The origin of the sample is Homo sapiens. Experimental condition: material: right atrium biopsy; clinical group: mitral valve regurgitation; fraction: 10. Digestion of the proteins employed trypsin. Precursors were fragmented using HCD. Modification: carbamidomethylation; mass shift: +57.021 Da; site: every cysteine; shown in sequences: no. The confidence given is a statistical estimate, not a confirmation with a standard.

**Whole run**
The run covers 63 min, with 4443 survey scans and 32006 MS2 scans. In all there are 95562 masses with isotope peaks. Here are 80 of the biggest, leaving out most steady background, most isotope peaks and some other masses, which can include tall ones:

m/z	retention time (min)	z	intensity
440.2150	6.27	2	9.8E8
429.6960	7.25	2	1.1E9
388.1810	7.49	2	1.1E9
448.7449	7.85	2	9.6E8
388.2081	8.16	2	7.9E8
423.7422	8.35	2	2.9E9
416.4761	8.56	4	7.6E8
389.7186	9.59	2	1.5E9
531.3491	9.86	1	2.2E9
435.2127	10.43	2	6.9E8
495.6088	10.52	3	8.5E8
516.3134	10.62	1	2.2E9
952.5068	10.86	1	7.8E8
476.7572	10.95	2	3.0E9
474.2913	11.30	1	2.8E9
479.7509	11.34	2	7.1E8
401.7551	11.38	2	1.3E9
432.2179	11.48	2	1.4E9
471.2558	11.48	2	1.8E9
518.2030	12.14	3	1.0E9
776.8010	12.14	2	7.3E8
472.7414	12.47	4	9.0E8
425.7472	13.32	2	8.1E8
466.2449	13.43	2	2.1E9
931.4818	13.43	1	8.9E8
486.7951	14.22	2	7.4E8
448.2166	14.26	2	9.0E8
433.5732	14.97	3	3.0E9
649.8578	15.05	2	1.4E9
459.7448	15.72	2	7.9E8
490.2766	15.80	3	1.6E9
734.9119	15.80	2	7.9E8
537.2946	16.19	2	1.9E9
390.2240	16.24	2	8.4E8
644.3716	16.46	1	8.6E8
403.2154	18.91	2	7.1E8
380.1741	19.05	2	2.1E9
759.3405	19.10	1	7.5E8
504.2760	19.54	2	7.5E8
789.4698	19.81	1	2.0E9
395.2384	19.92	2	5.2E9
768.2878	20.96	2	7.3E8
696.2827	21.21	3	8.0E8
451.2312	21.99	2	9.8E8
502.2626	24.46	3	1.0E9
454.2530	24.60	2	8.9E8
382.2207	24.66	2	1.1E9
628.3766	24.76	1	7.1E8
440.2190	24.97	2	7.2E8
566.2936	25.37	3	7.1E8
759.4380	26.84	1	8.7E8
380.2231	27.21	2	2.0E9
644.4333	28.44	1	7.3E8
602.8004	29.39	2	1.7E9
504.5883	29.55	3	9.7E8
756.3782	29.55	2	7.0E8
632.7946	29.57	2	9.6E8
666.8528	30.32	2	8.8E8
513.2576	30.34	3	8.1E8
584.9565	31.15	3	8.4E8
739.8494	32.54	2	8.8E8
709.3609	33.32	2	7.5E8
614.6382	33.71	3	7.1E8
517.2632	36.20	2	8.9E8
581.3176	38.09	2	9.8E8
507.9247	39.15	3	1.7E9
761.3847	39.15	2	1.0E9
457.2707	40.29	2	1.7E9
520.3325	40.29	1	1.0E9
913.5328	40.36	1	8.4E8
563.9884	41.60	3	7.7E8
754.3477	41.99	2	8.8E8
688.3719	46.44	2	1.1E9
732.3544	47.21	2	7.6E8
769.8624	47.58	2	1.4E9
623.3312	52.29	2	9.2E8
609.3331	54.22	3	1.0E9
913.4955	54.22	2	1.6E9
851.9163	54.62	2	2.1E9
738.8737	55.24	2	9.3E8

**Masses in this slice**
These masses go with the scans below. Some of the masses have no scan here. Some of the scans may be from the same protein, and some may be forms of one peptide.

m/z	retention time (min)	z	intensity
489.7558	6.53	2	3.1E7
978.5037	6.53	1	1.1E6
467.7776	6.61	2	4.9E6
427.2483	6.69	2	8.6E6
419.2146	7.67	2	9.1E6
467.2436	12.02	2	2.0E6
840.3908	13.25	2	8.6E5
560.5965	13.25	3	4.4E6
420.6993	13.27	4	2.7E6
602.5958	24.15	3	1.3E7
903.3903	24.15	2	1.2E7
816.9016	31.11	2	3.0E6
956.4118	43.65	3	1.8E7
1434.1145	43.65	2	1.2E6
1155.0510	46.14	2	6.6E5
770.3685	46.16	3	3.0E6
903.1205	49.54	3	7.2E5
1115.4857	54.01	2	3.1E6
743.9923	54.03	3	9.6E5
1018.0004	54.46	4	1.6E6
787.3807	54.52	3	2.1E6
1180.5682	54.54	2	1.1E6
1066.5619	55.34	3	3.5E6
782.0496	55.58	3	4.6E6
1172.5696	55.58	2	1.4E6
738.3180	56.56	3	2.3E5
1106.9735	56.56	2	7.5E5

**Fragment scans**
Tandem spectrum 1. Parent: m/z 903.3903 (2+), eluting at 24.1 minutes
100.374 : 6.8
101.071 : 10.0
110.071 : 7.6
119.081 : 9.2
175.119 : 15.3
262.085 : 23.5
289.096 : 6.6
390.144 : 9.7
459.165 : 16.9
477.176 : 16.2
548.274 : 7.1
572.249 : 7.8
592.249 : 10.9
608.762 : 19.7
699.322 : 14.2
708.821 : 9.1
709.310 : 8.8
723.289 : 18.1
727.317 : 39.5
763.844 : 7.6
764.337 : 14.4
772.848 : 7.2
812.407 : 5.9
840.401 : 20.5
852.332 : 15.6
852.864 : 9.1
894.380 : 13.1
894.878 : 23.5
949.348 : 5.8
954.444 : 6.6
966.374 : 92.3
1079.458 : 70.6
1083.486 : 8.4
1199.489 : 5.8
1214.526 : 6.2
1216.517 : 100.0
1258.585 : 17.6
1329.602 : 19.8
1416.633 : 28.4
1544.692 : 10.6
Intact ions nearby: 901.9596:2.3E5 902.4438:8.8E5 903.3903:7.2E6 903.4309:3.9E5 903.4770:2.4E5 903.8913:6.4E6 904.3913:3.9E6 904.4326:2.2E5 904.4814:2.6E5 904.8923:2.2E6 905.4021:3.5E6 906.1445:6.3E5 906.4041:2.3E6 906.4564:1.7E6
Peak assignments: {"y9": 1216.517, "y7": 966.374, "y8": 1079.458, "b6": 727.317, "y11": 1416.633, "prec-NH3++": 894.878, "b2": 262.085, "b7": 840.401, "y10": 1329.602, "y9++": 608.762, "y5": 723.289, "b4-H2O": 459.165, "b4": 477.176, "y6": 852.332, "y1": 175.119, "y12-NH3++": 764.337, "a6": 699.322, "prec-H2O++": 894.380, "y4": 592.249, "y12": 1544.692, "immonium Q": 101.071, "b3": 390.144, "y13++": 852.864, "y11++": 708.821, "b6-H2O": 709.310, "b9": 1083.486, "b5-H2O": 572.249, "y12-H2O++": 763.844, "immonium H": 110.071, "y12++": 772.848, "b8": 954.444, "internal CQ": 289.096, "b10": 1214.526, "a7": 812.407, "y7-NH3": 949.348, "y9-NH3": 1199.489}
Rank 1: TCQSLHINEMCQER
Confidence in the match: firm, 99%
Close rivals: none found
Protein: von Willebrand factor (VWF, P04275)

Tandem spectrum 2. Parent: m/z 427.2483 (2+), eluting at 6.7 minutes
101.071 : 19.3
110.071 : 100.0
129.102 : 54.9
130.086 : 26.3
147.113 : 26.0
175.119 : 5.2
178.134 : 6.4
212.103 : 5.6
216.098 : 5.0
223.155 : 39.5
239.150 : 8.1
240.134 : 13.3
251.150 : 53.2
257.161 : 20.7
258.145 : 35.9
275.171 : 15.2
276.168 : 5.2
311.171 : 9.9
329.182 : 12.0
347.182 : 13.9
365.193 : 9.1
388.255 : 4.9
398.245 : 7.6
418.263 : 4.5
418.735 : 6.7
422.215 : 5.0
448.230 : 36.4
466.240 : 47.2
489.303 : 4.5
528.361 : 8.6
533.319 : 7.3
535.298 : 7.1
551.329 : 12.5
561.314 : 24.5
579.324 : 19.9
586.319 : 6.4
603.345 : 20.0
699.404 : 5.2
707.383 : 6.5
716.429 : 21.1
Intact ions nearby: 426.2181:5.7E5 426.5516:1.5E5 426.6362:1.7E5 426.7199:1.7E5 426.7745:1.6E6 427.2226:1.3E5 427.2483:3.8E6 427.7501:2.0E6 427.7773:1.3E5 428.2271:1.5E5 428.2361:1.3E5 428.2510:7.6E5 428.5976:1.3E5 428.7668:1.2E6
Peak assignments: {"immonium H": 110.071, "y1-H2O": 129.102, "b2": 251.150, "b4": 466.240, "a2": 223.155, "b4-H2O": 448.230, "y2-NH3": 258.145, "y1-NH3": 130.086, "y1": 147.113, "b5-H2O": 561.314, "y6": 716.429, "y2-H2O": 257.161, "y5": 603.345, "b5": 579.324, "immonium Q": 101.071, "y2": 275.171, "b3-H2O": 347.182, "a5": 551.329, "internal LNT": 329.182, "internal LNT-H2O": 311.171, "b3": 365.193, "prec-NH3++": 418.735, "b6": 707.383, "y5-NH3": 586.319, "y6-NH3": 699.404, "internal NT": 216.098, "y3": 388.255, "y4": 489.303}
Rank 1: HLNTIQK
Confidence in the match: firm, 99%
Close rivals: none found
Protein: Serine/threonine-protein kinase TAO1 (TAOK1, Q7L7X3)

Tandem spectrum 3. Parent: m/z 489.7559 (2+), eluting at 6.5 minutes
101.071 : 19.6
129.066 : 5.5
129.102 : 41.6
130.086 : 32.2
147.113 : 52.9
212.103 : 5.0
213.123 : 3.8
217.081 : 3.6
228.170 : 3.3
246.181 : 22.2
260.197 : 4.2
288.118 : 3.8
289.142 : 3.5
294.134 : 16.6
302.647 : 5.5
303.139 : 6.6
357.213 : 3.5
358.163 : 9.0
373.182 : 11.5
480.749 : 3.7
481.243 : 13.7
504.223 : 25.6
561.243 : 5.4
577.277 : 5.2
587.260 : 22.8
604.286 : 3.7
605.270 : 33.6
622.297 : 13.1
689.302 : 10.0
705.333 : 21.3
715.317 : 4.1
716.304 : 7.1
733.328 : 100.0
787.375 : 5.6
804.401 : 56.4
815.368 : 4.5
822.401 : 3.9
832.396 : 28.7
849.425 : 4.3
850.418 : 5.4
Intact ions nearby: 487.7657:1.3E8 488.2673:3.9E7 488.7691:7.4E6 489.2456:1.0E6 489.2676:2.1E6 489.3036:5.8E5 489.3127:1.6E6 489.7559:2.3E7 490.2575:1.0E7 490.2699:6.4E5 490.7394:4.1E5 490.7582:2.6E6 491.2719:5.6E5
Peak assignments: {"b6": 733.328, "a7": 804.401, "y1": 147.113, "y1-H2O": 129.102, "b5": 605.270, "y1-NH3": 130.086, "b7": 832.396, "b4": 504.223, "b5-H2O": 587.260, "y2": 246.181, "a6": 705.333, "immonium Q": 101.071, "b5-H2O++": 294.134, "prec-NH3++": 481.243, "b3": 373.182, "b6-H2O++": 358.163, "b6-NH3": 716.304, "b5++": 303.139, "a5": 577.277, "b7-NH3": 815.368, "b6-H2O": 715.317, "y7": 822.401, "prec-H2O++": 480.749, "internal SE": 217.081, "y3-NH3": 357.213, "y2-H2O": 228.170}
Rank 1: RSEMTQVK
Confidence in the match: firm, 99%
Close rivals: none found
Protein: Sulfite oxidase, mitochondrial (SUOX, P51687)

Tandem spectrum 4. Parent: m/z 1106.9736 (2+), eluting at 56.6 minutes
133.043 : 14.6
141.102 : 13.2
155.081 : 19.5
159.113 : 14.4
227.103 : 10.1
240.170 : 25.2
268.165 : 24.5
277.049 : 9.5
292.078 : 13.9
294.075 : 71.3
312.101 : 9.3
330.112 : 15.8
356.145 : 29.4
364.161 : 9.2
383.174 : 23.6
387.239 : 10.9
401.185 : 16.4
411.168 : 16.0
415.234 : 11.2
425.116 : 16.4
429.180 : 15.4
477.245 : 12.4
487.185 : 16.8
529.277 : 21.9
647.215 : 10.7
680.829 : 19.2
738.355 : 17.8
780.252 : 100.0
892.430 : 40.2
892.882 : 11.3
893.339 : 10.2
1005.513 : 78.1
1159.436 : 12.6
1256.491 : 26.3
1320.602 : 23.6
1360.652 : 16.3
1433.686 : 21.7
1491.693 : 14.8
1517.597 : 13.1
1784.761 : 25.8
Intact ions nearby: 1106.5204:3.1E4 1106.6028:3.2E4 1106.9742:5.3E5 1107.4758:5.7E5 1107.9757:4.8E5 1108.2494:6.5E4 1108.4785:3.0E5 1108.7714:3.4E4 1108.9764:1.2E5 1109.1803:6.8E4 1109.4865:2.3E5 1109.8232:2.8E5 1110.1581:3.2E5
Peak assignments: {"y6": 780.252, "y2": 294.075, "internal PEE": 356.145, "y10": 1256.491, "y15": 1784.761, "internal PGI": 268.165, "b12": 1320.602, "internal PGIFN": 529.277, "b13": 1433.686, "internal PG": 155.081, "internal PEEM": 487.185, "a4": 401.185, "y3": 425.116, "b4-H2O": 411.168, "b3": 330.112, "b4": 429.180, "immonium C(cam)": 133.043, "internal MC": 292.078, "y12": 1517.597, "y9": 1159.436, "internal PHEI": 477.245, "y15++": 892.882, "internal PGIF": 415.234, "internal PEEMC": 647.215, "y7": 893.339, "internal PE": 227.103, "b3-H2O": 312.101, "internal PHE": 364.161}
Rank 1: (pyro)-QMSVPGIFNPHEIPEEMCD
Confidence in the match: firm, 99%
Close rivals: none found
Protein: Exportin-1 (XPO1, O14980)

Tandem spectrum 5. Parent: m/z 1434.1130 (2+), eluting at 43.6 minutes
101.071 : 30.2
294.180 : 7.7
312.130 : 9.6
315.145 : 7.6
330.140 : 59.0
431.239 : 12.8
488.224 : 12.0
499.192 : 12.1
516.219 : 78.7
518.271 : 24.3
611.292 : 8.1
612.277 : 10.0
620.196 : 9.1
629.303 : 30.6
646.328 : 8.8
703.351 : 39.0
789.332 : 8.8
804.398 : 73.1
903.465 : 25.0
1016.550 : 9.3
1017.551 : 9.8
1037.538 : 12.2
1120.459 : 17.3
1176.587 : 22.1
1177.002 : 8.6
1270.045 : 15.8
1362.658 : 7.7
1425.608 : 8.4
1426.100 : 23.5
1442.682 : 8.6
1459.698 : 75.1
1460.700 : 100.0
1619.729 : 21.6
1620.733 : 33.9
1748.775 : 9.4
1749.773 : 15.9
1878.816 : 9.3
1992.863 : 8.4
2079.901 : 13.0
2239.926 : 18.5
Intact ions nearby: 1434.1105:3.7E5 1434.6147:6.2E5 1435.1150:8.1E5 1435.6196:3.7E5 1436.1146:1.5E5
Peak assignments: {"y13 13C": 1460.700, "b4": 516.219, "y13": 1459.698, "y7": 804.398, "b3": 330.140, "y6": 703.351, "y14 13C": 1620.733, "b5": 629.303, "immonium Q": 101.071, "y8": 903.465, "y4": 518.271, "prec-NH3++ 13C": 1426.100, "y10": 1176.587, "y14": 1619.729, "y15 13C": 1749.773, "y3": 431.239, "b4-NH3": 499.192, "a4": 488.224, "b5-NH3": 612.277, "y9 13C": 1017.551, "b3-H2O": 312.130, "y15": 1748.775, "y9": 1016.550, "y5": 646.328, "b6": 789.332, "y13-NH3": 1442.682, "prec-NH3++": 1425.608, "b5-H2O": 611.292, "y2": 294.180, "internal QW": 315.145}
Rank 1: NSQWICSNEECPGECLVTGQSHFK
Confidence in the match: firm, 99%
Close rivals: none found
Protein: von Willebrand factor (VWF, P04275)

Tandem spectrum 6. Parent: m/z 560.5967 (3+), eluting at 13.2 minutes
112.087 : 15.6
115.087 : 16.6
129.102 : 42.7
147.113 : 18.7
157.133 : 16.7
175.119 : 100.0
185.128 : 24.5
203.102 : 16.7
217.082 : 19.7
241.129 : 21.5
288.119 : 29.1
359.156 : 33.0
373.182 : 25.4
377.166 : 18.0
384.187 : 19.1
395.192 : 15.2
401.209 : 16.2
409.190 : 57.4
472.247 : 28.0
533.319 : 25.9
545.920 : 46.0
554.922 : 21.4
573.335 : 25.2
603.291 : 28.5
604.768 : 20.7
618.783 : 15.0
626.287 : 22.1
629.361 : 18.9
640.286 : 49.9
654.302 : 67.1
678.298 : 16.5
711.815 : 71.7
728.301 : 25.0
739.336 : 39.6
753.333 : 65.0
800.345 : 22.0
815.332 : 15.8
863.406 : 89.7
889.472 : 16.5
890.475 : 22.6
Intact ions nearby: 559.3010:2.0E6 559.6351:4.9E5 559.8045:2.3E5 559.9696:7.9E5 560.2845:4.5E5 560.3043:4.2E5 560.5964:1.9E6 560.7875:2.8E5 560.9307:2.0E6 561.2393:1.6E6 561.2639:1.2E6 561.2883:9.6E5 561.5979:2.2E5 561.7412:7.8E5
Peak assignments: {"y1": 175.119, "y7": 863.406, "y12++": 711.815, "y11++": 654.302, "b13++": 753.333, "b7++": 409.190, "b11++": 640.286, "y5": 603.291, "y4": 472.247, "b3": 373.182, "b7-NH3": 800.345, "b2-NH3": 241.129, "prec-NH3+++": 554.922, "b10++": 604.768, "y3-NH3": 384.187, "y3": 401.209, "immonium R-NH3": 112.087, "y10++": 618.783}
Rank 1: TRDAGCRPYMAPER
Confidence in the match: firm, 99%
Close rivals: none found
Protein: Dual specificity mitogen-activated protein kinase kinase 4 (MAP2K4, P45985)

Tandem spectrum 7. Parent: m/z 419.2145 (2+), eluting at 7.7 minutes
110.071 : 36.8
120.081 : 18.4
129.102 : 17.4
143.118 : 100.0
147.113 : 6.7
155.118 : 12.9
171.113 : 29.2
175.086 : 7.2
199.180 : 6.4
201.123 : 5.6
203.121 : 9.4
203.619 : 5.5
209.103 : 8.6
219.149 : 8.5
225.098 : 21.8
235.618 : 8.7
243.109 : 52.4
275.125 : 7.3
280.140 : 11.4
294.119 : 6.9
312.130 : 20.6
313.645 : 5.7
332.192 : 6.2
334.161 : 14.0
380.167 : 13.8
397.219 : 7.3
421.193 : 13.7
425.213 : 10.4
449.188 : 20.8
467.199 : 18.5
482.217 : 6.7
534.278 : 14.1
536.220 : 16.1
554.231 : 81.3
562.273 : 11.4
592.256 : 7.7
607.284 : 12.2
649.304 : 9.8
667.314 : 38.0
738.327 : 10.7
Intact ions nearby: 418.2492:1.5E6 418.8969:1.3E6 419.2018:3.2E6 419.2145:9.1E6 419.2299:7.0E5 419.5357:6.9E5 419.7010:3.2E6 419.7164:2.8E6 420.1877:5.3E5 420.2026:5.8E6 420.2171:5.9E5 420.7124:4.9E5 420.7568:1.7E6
Peak assignments: {"a2": 143.118, "y5": 554.231, "y2": 243.109, "y6": 667.314, "immonium H": 110.071, "b2": 171.113, "y2-H2O": 225.098, "y4-H2O": 449.188, "internal SSH": 312.130, "y4": 467.199, "y5-H2O": 536.220, "y6++": 334.161, "y3": 380.167, "internal ISSH": 425.213, "y6-H2O": 649.304, "internal HH": 275.125, "internal SSH-H2O": 294.119, "internal IS": 201.123}
Rank 1: GLISSHHS
Confidence in the match: firm, 99%
Close rivals: none found
Protein: Exocyst complex component 6B (EXOC6B, Q9Y2D4)

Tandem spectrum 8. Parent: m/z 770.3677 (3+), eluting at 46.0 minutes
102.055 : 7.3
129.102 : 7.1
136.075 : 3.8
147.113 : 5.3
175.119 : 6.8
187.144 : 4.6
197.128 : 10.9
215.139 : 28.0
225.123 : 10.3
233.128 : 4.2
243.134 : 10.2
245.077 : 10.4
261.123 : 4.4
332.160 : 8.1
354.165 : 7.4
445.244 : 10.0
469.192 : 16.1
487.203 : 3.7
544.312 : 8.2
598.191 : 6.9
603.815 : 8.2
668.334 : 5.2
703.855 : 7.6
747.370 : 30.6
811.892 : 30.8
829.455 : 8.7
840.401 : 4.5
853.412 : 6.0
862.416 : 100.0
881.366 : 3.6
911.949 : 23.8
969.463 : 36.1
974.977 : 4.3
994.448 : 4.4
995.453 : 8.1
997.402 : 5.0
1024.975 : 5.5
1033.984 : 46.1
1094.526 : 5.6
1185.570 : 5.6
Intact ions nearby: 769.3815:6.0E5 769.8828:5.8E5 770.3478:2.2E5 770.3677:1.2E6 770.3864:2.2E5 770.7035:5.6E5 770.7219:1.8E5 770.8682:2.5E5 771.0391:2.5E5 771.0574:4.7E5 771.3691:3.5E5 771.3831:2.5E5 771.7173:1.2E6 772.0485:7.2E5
Peak assignments: {"y15++": 862.416, "y18++": 1033.984, "y17++": 969.463, "y14++": 811.892, "y13++": 747.370, "a2": 215.139, "y16++": 911.949, "b4-H2O": 469.192, "internal ED": 245.077, "b2-H2O": 225.123, "b2": 243.134, "y10++": 603.815, "y12++": 703.855, "b3-H2O": 354.165, "a1": 102.055, "y1": 175.119, "y15-H2O++": 853.412, "y18-H2O++": 1024.975, "y11++": 668.334, "b4": 487.203}
Rank 1: ELEDVTESAESMNREVTTLR
Confidence in the match: firm, 99%
Close rivals: none found
Protein: Myosin-14 (MYH14, Q7Z406)

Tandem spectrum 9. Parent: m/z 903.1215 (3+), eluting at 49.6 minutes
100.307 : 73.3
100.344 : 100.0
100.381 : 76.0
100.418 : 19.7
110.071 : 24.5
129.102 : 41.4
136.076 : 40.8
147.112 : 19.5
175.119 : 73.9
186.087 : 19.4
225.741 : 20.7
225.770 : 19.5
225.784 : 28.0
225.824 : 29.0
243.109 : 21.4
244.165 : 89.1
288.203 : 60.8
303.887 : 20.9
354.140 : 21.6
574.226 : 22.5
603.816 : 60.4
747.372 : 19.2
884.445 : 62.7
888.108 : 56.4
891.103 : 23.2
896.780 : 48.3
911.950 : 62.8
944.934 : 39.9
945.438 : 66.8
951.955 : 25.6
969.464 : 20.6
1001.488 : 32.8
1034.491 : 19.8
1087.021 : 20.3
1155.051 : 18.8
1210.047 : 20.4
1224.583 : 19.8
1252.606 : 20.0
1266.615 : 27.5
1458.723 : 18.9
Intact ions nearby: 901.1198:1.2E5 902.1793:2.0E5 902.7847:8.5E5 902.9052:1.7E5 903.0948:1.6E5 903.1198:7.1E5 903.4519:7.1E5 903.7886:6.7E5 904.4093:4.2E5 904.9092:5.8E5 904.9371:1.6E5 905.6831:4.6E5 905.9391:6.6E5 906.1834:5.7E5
Peak assignments: {"y1": 175.119, "y16++": 911.950, "b7": 884.445, "y2": 288.203, "y10++": 603.816, "prec-H2O+++": 896.780, "b22++": 1266.615, "y17++": 969.464, "y21-NH3++": 1224.583, "y13++": 747.372, "y20++": 1155.051}
Rank 1: LQRELEDVTESAESMNREVTTLR isolated at M+1
Confidence in the match: good, 90%
Close rivals: none found
Protein: Myosin-14 (MYH14, Q7Z406)

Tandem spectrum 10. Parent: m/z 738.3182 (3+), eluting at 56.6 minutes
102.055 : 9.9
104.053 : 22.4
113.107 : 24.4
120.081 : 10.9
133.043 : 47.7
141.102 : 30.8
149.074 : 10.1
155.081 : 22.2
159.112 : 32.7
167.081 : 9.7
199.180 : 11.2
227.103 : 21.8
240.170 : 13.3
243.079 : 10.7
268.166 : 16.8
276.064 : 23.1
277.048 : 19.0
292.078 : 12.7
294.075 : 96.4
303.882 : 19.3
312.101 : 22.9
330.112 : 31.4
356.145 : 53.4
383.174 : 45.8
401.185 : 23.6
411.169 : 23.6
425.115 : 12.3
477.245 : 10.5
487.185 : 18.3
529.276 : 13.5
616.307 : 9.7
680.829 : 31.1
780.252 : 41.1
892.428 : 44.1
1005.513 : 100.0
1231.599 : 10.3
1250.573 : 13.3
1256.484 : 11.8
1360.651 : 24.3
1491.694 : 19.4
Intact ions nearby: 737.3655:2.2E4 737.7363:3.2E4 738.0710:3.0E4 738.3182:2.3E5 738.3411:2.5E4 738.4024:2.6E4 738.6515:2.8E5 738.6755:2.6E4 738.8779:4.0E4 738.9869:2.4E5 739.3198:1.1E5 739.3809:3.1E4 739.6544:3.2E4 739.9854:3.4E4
The same neutral mass as scan 4, at another charge and at about the same time. The peaks in common include scan 4's b3, y2, y3, y6 and y10.
Peak assignments: {"y2": 294.075, "internal PEE": 356.145, "immonium C(cam)": 133.043, "y6": 780.252, "b3": 330.112, "b4-H2O": 411.169, "y2-H2O": 276.064, "b3-H2O": 312.101, "immonium M": 104.053, "internal PEEM": 487.185, "internal PGI": 268.166, "internal PGIFN": 529.276, "y3": 425.115, "y10": 1256.484, "immonium F": 120.081, "b2": 243.079, "internal PHEI": 477.245, "immonium E": 102.055}
Rank 1: (pyro)-QMSVPGIFNPHEIPEEMCD
Confidence in the match: good, 90%
Close rivals: none found
Protein: Exportin-1 (XPO1, O14980)

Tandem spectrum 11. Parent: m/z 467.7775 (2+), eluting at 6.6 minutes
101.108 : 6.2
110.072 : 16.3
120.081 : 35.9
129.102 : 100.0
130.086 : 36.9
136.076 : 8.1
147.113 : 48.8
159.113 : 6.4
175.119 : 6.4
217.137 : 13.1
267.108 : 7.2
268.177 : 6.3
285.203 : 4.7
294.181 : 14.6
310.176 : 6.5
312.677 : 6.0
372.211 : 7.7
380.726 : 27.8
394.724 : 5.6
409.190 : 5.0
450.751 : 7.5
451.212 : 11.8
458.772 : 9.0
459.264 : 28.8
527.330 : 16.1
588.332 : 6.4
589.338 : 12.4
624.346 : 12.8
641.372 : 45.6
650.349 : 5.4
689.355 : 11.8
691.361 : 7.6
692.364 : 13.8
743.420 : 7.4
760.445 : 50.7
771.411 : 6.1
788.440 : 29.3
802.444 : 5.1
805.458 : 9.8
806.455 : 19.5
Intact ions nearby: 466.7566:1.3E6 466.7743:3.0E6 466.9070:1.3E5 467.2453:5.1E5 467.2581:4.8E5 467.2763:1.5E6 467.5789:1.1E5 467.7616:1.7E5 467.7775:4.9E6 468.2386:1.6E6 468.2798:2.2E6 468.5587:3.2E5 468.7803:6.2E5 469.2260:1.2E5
Peak assignments: {"y1-H2O": 129.102, "a6": 760.445, "y1": 147.113, "b5": 641.372, "y1-NH3": 130.086, "immonium F": 120.081, "b6": 788.440, "prec-NH3++": 459.264, "y6": 806.455, "b4": 527.330, "y2": 294.181, "b5-NH3": 624.346, "prec-H2O++": 458.772, "b2-NH3": 268.177, "a1": 101.108, "b6-NH3": 771.411, "b5-NH3++": 312.677, "b6++": 394.724, "y5": 650.349, "b2": 285.203}
Rank 1: KRIENFK
Confidence in the match: firm, 99%
Close rivals: none found
Protein: Dehydrogenase/reductase SDR family member 7 (DHRS7, Q9Y394)

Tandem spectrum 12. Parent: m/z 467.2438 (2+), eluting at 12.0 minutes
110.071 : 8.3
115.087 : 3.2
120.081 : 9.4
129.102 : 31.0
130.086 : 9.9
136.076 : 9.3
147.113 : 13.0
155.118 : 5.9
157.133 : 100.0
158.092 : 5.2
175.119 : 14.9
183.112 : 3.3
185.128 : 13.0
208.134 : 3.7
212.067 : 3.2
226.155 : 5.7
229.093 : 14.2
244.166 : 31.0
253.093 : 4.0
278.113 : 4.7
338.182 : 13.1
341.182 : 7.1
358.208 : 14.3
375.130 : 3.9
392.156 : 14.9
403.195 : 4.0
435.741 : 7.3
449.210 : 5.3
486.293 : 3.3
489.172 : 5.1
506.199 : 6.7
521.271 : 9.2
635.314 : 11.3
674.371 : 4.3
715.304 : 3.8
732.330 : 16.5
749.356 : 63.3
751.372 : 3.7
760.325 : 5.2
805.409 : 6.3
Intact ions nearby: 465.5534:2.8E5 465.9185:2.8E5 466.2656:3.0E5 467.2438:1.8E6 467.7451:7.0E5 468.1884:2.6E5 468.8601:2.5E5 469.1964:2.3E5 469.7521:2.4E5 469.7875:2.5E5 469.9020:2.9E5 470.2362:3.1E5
Peak assignments: {"a2": 157.133, "y6": 749.356, "y2": 244.166, "y1-H2O": 129.102, "y6-NH3": 732.330, "internal NNY": 392.156, "y3": 358.208, "internal NN": 229.093, "y1": 147.113, "b2": 185.128, "y5": 635.314, "y1-NH3": 130.086, "immonium Y": 136.076, "y4": 521.271, "y3-NH3": 341.182, "internal NNYN": 506.199, "y2-H2O": 226.155, "internal NY": 278.113}
Rank 1: AINNYNPK
Confidence in the match: firm, 99%
Close rivals: none found
Protein: YTH domain-containing family protein 3 (YTHDF3, Q7Z739)

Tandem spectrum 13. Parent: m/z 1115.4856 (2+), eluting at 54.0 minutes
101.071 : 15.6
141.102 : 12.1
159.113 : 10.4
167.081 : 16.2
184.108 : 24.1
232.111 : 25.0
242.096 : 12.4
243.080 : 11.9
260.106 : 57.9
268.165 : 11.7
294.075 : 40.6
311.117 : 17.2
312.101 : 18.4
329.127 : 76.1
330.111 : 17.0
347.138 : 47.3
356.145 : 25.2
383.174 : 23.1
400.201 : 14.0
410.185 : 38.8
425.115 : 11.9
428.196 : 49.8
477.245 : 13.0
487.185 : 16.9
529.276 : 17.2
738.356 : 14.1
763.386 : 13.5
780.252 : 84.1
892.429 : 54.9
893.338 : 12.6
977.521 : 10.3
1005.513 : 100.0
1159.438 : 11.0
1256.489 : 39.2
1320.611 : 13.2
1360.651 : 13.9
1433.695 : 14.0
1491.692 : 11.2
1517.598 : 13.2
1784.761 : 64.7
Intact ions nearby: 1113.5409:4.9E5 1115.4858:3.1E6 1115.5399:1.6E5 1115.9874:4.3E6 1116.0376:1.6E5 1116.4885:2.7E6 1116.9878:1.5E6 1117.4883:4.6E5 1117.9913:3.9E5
Compared with scan 10, the neutral mass is about 17.02 Da heavier. Shared peaks include scan 10's y2, y3, y6 and y10. Moved by the same mass: scan 10's b2 to 260.106, b3 to 347.138.
Peak assignments: {"y6": 780.252, "b3-H2O": 329.127, "y15": 1784.761, "b2": 260.106, "b4-H2O": 428.196, "b3": 347.138, "y2": 294.075, "y10": 1256.489, "internal PEE": 356.145, "a2": 232.111, "internal PGIFN": 529.276, "b3-NH3": 330.111, "internal PEEM": 487.185, "a1": 101.071, "b13-NH3": 1433.695, "b12-NH3": 1320.611, "y12": 1517.598, "internal PHEI": 477.245, "y7": 893.338, "b2-H2O": 242.096, "b2-NH3": 243.080, "y3": 425.115, "internal PGI": 268.165, "y9": 1159.438}
Rank 1: QMSVPGIFNPHEIPEEMCD
Confidence in the match: firm, 99%
Close rivals: none found
Protein: Exportin-1 (XPO1, O14980)

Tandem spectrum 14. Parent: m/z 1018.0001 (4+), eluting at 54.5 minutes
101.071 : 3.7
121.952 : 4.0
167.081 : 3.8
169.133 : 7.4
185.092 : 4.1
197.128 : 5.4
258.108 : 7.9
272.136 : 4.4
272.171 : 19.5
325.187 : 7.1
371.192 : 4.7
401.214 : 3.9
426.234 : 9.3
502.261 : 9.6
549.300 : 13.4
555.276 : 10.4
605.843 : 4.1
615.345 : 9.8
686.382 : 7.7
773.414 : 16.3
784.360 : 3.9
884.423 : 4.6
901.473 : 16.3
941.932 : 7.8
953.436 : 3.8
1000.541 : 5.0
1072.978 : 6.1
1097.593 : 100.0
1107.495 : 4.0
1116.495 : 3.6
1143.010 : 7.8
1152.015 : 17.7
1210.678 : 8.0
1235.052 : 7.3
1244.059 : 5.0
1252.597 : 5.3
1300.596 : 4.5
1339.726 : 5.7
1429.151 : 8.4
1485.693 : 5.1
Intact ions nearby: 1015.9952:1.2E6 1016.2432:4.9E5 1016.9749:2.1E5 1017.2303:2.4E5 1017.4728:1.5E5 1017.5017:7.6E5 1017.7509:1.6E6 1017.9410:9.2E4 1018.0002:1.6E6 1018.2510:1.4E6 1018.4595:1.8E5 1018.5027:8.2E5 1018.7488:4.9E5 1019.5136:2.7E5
Peak assignments: {"y10": 1097.593, "y2": 272.171, "b20++": 1152.015, "y8": 901.473, "y7": 773.414, "y10++": 549.300, "internal PSIQE": 555.276, "y5": 615.345, "y4": 502.261, "internal PSIQ": 426.234, "b25++": 1429.151, "y11": 1210.678, "internal QE": 258.108, "b20-H2O++": 1143.010, "b16++": 941.932, "y6": 686.382, "internal PV-CO": 169.133, "b22-H2O++": 1235.052, "internal PVQ": 325.187, "b18++": 1072.978, "y12": 1339.726, "internal PV": 197.128, "b11": 1252.597, "b26++": 1485.693, "b22++": 1244.059, "y9": 1000.541, "internal IQE": 371.192, "b15++": 884.423, "b23++": 1300.596, "b2": 272.136, "internal SP": 185.092, "y11++": 605.843, "b19-H2O++": 1107.495, "y3": 401.214, "b13++": 784.360, "internal SP-H2O": 167.081, "immonium Q": 101.071, "b19++": 1116.495}
Rank 1: RDYKGFSPSVDWETVDFDSAPSIQELPVQSAITEPR isolated at M+2
Confidence in the match: firm, 99%
Close rivals: none found
Protein: Sulfite oxidase, mitochondrial (SUOX, P51687)

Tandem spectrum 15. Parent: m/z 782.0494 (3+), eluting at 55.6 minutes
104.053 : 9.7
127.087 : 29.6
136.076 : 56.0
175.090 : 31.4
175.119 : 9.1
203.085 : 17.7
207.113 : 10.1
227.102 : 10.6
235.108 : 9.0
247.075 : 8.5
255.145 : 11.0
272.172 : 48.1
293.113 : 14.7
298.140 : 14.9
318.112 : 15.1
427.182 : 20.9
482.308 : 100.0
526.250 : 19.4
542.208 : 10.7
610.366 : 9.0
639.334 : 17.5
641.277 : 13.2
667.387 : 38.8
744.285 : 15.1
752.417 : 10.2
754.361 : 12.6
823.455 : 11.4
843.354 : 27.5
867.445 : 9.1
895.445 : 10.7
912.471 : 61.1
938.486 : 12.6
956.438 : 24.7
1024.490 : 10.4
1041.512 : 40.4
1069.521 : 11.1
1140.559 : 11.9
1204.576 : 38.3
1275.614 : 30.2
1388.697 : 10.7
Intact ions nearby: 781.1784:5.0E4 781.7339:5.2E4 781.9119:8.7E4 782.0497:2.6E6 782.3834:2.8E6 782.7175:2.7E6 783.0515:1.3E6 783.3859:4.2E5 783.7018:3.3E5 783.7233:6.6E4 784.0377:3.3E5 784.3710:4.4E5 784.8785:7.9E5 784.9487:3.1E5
Peak assignments: {"y4": 482.308, "y8": 912.471, "immonium Y": 136.076, "y2": 272.172, "y9": 1041.512, "y6": 667.387, "y10": 1204.576, "a2": 175.090, "y11": 1275.614, "b8": 843.354, "b9": 956.438, "internal PEAE": 427.182, "internal PEAEV": 526.250, "b2": 203.085, "internal PEAEVL": 639.334, "b7": 744.285, "b3": 318.112, "internal PEA": 298.140, "internal YE": 293.113, "b11": 1140.559, "b10": 1069.521, "y2-NH3": 255.145, "y8-NH3": 895.445, "y12": 1388.697, "internal PE": 227.102, "y9-NH3": 1024.490, "internal AY-CO": 207.113, "immonium M": 104.053, "y1": 175.119, "y5": 610.366, "internal AY": 235.108, "internal MD": 247.075}
Rank 1: AMDPEAEVLLAYEMNGQPLPR
Confidence in the match: firm, 99%
Close rivals: none found
Protein: Sulfite oxidase, mitochondrial (SUOX, P51687)

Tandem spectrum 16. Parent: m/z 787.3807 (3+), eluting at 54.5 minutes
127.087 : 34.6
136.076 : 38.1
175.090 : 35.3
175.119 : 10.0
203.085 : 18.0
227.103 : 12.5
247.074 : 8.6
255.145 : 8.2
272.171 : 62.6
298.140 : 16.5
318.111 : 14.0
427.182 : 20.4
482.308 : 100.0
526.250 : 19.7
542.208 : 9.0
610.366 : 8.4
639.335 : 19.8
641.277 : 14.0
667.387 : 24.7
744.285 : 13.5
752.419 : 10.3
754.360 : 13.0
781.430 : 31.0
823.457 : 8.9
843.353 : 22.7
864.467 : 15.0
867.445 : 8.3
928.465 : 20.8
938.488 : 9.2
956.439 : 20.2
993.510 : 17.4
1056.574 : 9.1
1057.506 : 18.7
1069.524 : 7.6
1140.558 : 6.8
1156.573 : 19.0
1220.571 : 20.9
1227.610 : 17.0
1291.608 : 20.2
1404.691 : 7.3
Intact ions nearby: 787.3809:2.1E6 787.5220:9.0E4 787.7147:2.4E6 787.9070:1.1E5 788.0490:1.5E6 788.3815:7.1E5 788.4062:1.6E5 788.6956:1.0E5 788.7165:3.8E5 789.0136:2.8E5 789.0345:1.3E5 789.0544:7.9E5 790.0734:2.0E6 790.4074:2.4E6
Compared with scan 15, the neutral mass is about 15.99 Da heavier. Shared peaks include that scan's b9, b10, b11, y1, y2, y4, y5 and y6. Moved by the same mass: that scan's y8 to 928.465, y9 to 1057.506, y10 to 1220.571, y11 to 1291.608, y12 to 1404.691.
Peak assignments: {"y4": 482.308, "y2": 272.171, "immonium Y": 136.076, "a2": 175.090, "y7": 781.430, "y6": 667.387, "b8": 843.353, "y10": 1220.571, "y8": 928.465, "internal PEAE": 427.182, "y11": 1291.608, "b9": 956.439, "internal PEAEVL": 639.335, "internal PEAEV": 526.250, "y10-CH4SO": 1156.573, "y9": 1057.506, "b2": 203.085, "y9-CH4SO": 993.510, "y11-CH4SO": 1227.610, "internal PEA": 298.140, "y8-CH4SO": 864.467, "b3": 318.111, "b7": 744.285, "internal PE": 227.103, "y1": 175.119, "internal MD": 247.074, "y5": 610.366, "y2-NH3": 255.145, "b10": 1069.524, "y12": 1404.691, "b11": 1140.558}
Rank 1: AMDPEAEVLLAYEM(ox)NGQPLPR
Confidence in the match: firm, 99%
Close rivals: none found
Protein: Sulfite oxidase, mitochondrial (SUOX, P51687)

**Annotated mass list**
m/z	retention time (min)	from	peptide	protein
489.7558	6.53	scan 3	RSEMTQVK	SUOX
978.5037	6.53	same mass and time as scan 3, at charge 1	RSEMTQVK	SUOX
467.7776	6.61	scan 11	KRIENFK	DHRS7
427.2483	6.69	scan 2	HLNTIQK	TAOK1
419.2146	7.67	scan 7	GLISSHHS	EXOC6B
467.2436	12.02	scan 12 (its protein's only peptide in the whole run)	AINNYNPK	YTHDF3 (rests on one peptide)
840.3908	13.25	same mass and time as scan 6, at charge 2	TRDAGCRPYMAPER	MAP2K4
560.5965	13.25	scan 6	TRDAGCRPYMAPER	MAP2K4
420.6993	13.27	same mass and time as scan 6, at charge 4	TRDAGCRPYMAPER	MAP2K4
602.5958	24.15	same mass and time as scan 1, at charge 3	TCQSLHINEMCQER	VWF
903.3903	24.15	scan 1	TCQSLHINEMCQER	VWF
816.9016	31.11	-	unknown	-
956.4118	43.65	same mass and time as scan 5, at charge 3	NSQWICSNEECPGECLVTGQSHFK	VWF
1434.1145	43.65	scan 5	NSQWICSNEECPGECLVTGQSHFK	VWF
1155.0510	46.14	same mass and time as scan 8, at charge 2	ELEDVTESAESMNREVTTLR	MYH14
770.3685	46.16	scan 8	ELEDVTESAESMNREVTTLR	MYH14
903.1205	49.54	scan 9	LQRELEDVTESAESMNREVTTLR isolated at M+1	MYH14
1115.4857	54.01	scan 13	QMSVPGIFNPHEIPEEMCD	XPO1
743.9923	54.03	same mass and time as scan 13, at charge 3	QMSVPGIFNPHEIPEEMCD	XPO1
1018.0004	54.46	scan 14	RDYKGFSPSVDWETVDFDSAPSIQELPVQSAITEPR isolated at M+2	SUOX
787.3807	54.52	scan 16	AMDPEAEVLLAYEM(ox)NGQPLPR	SUOX
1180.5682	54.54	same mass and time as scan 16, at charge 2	AMDPEAEVLLAYEM(ox)NGQPLPR	SUOX
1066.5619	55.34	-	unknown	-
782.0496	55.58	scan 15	AMDPEAEVLLAYEMNGQPLPR	SUOX
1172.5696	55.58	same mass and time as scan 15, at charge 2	AMDPEAEVLLAYEMNGQPLPR	SUOX
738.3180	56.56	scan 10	(pyro)-QMSVPGIFNPHEIPEEMCD	XPO1
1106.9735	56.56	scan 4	(pyro)-QMSVPGIFNPHEIPEEMCD	XPO1

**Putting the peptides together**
- Scans 1 and 5: 2 peptides of von Willebrand factor (VWF, P04275). These scans cover residues 311-324 and 374-397 of its 2813 residues.
- Scans 3, 14, 15 and 16: 3 peptides of Sulfite oxidase, mitochondrial (SUOX, P51687). These scans cover residues 269-276, 339-359 and 398-433 of its 545 residues.
- Scans 8 and 9: 2 peptides of Myosin-14 (MYH14, Q7Z406). These scans cover residues 1920-1942 of its 1995 residues.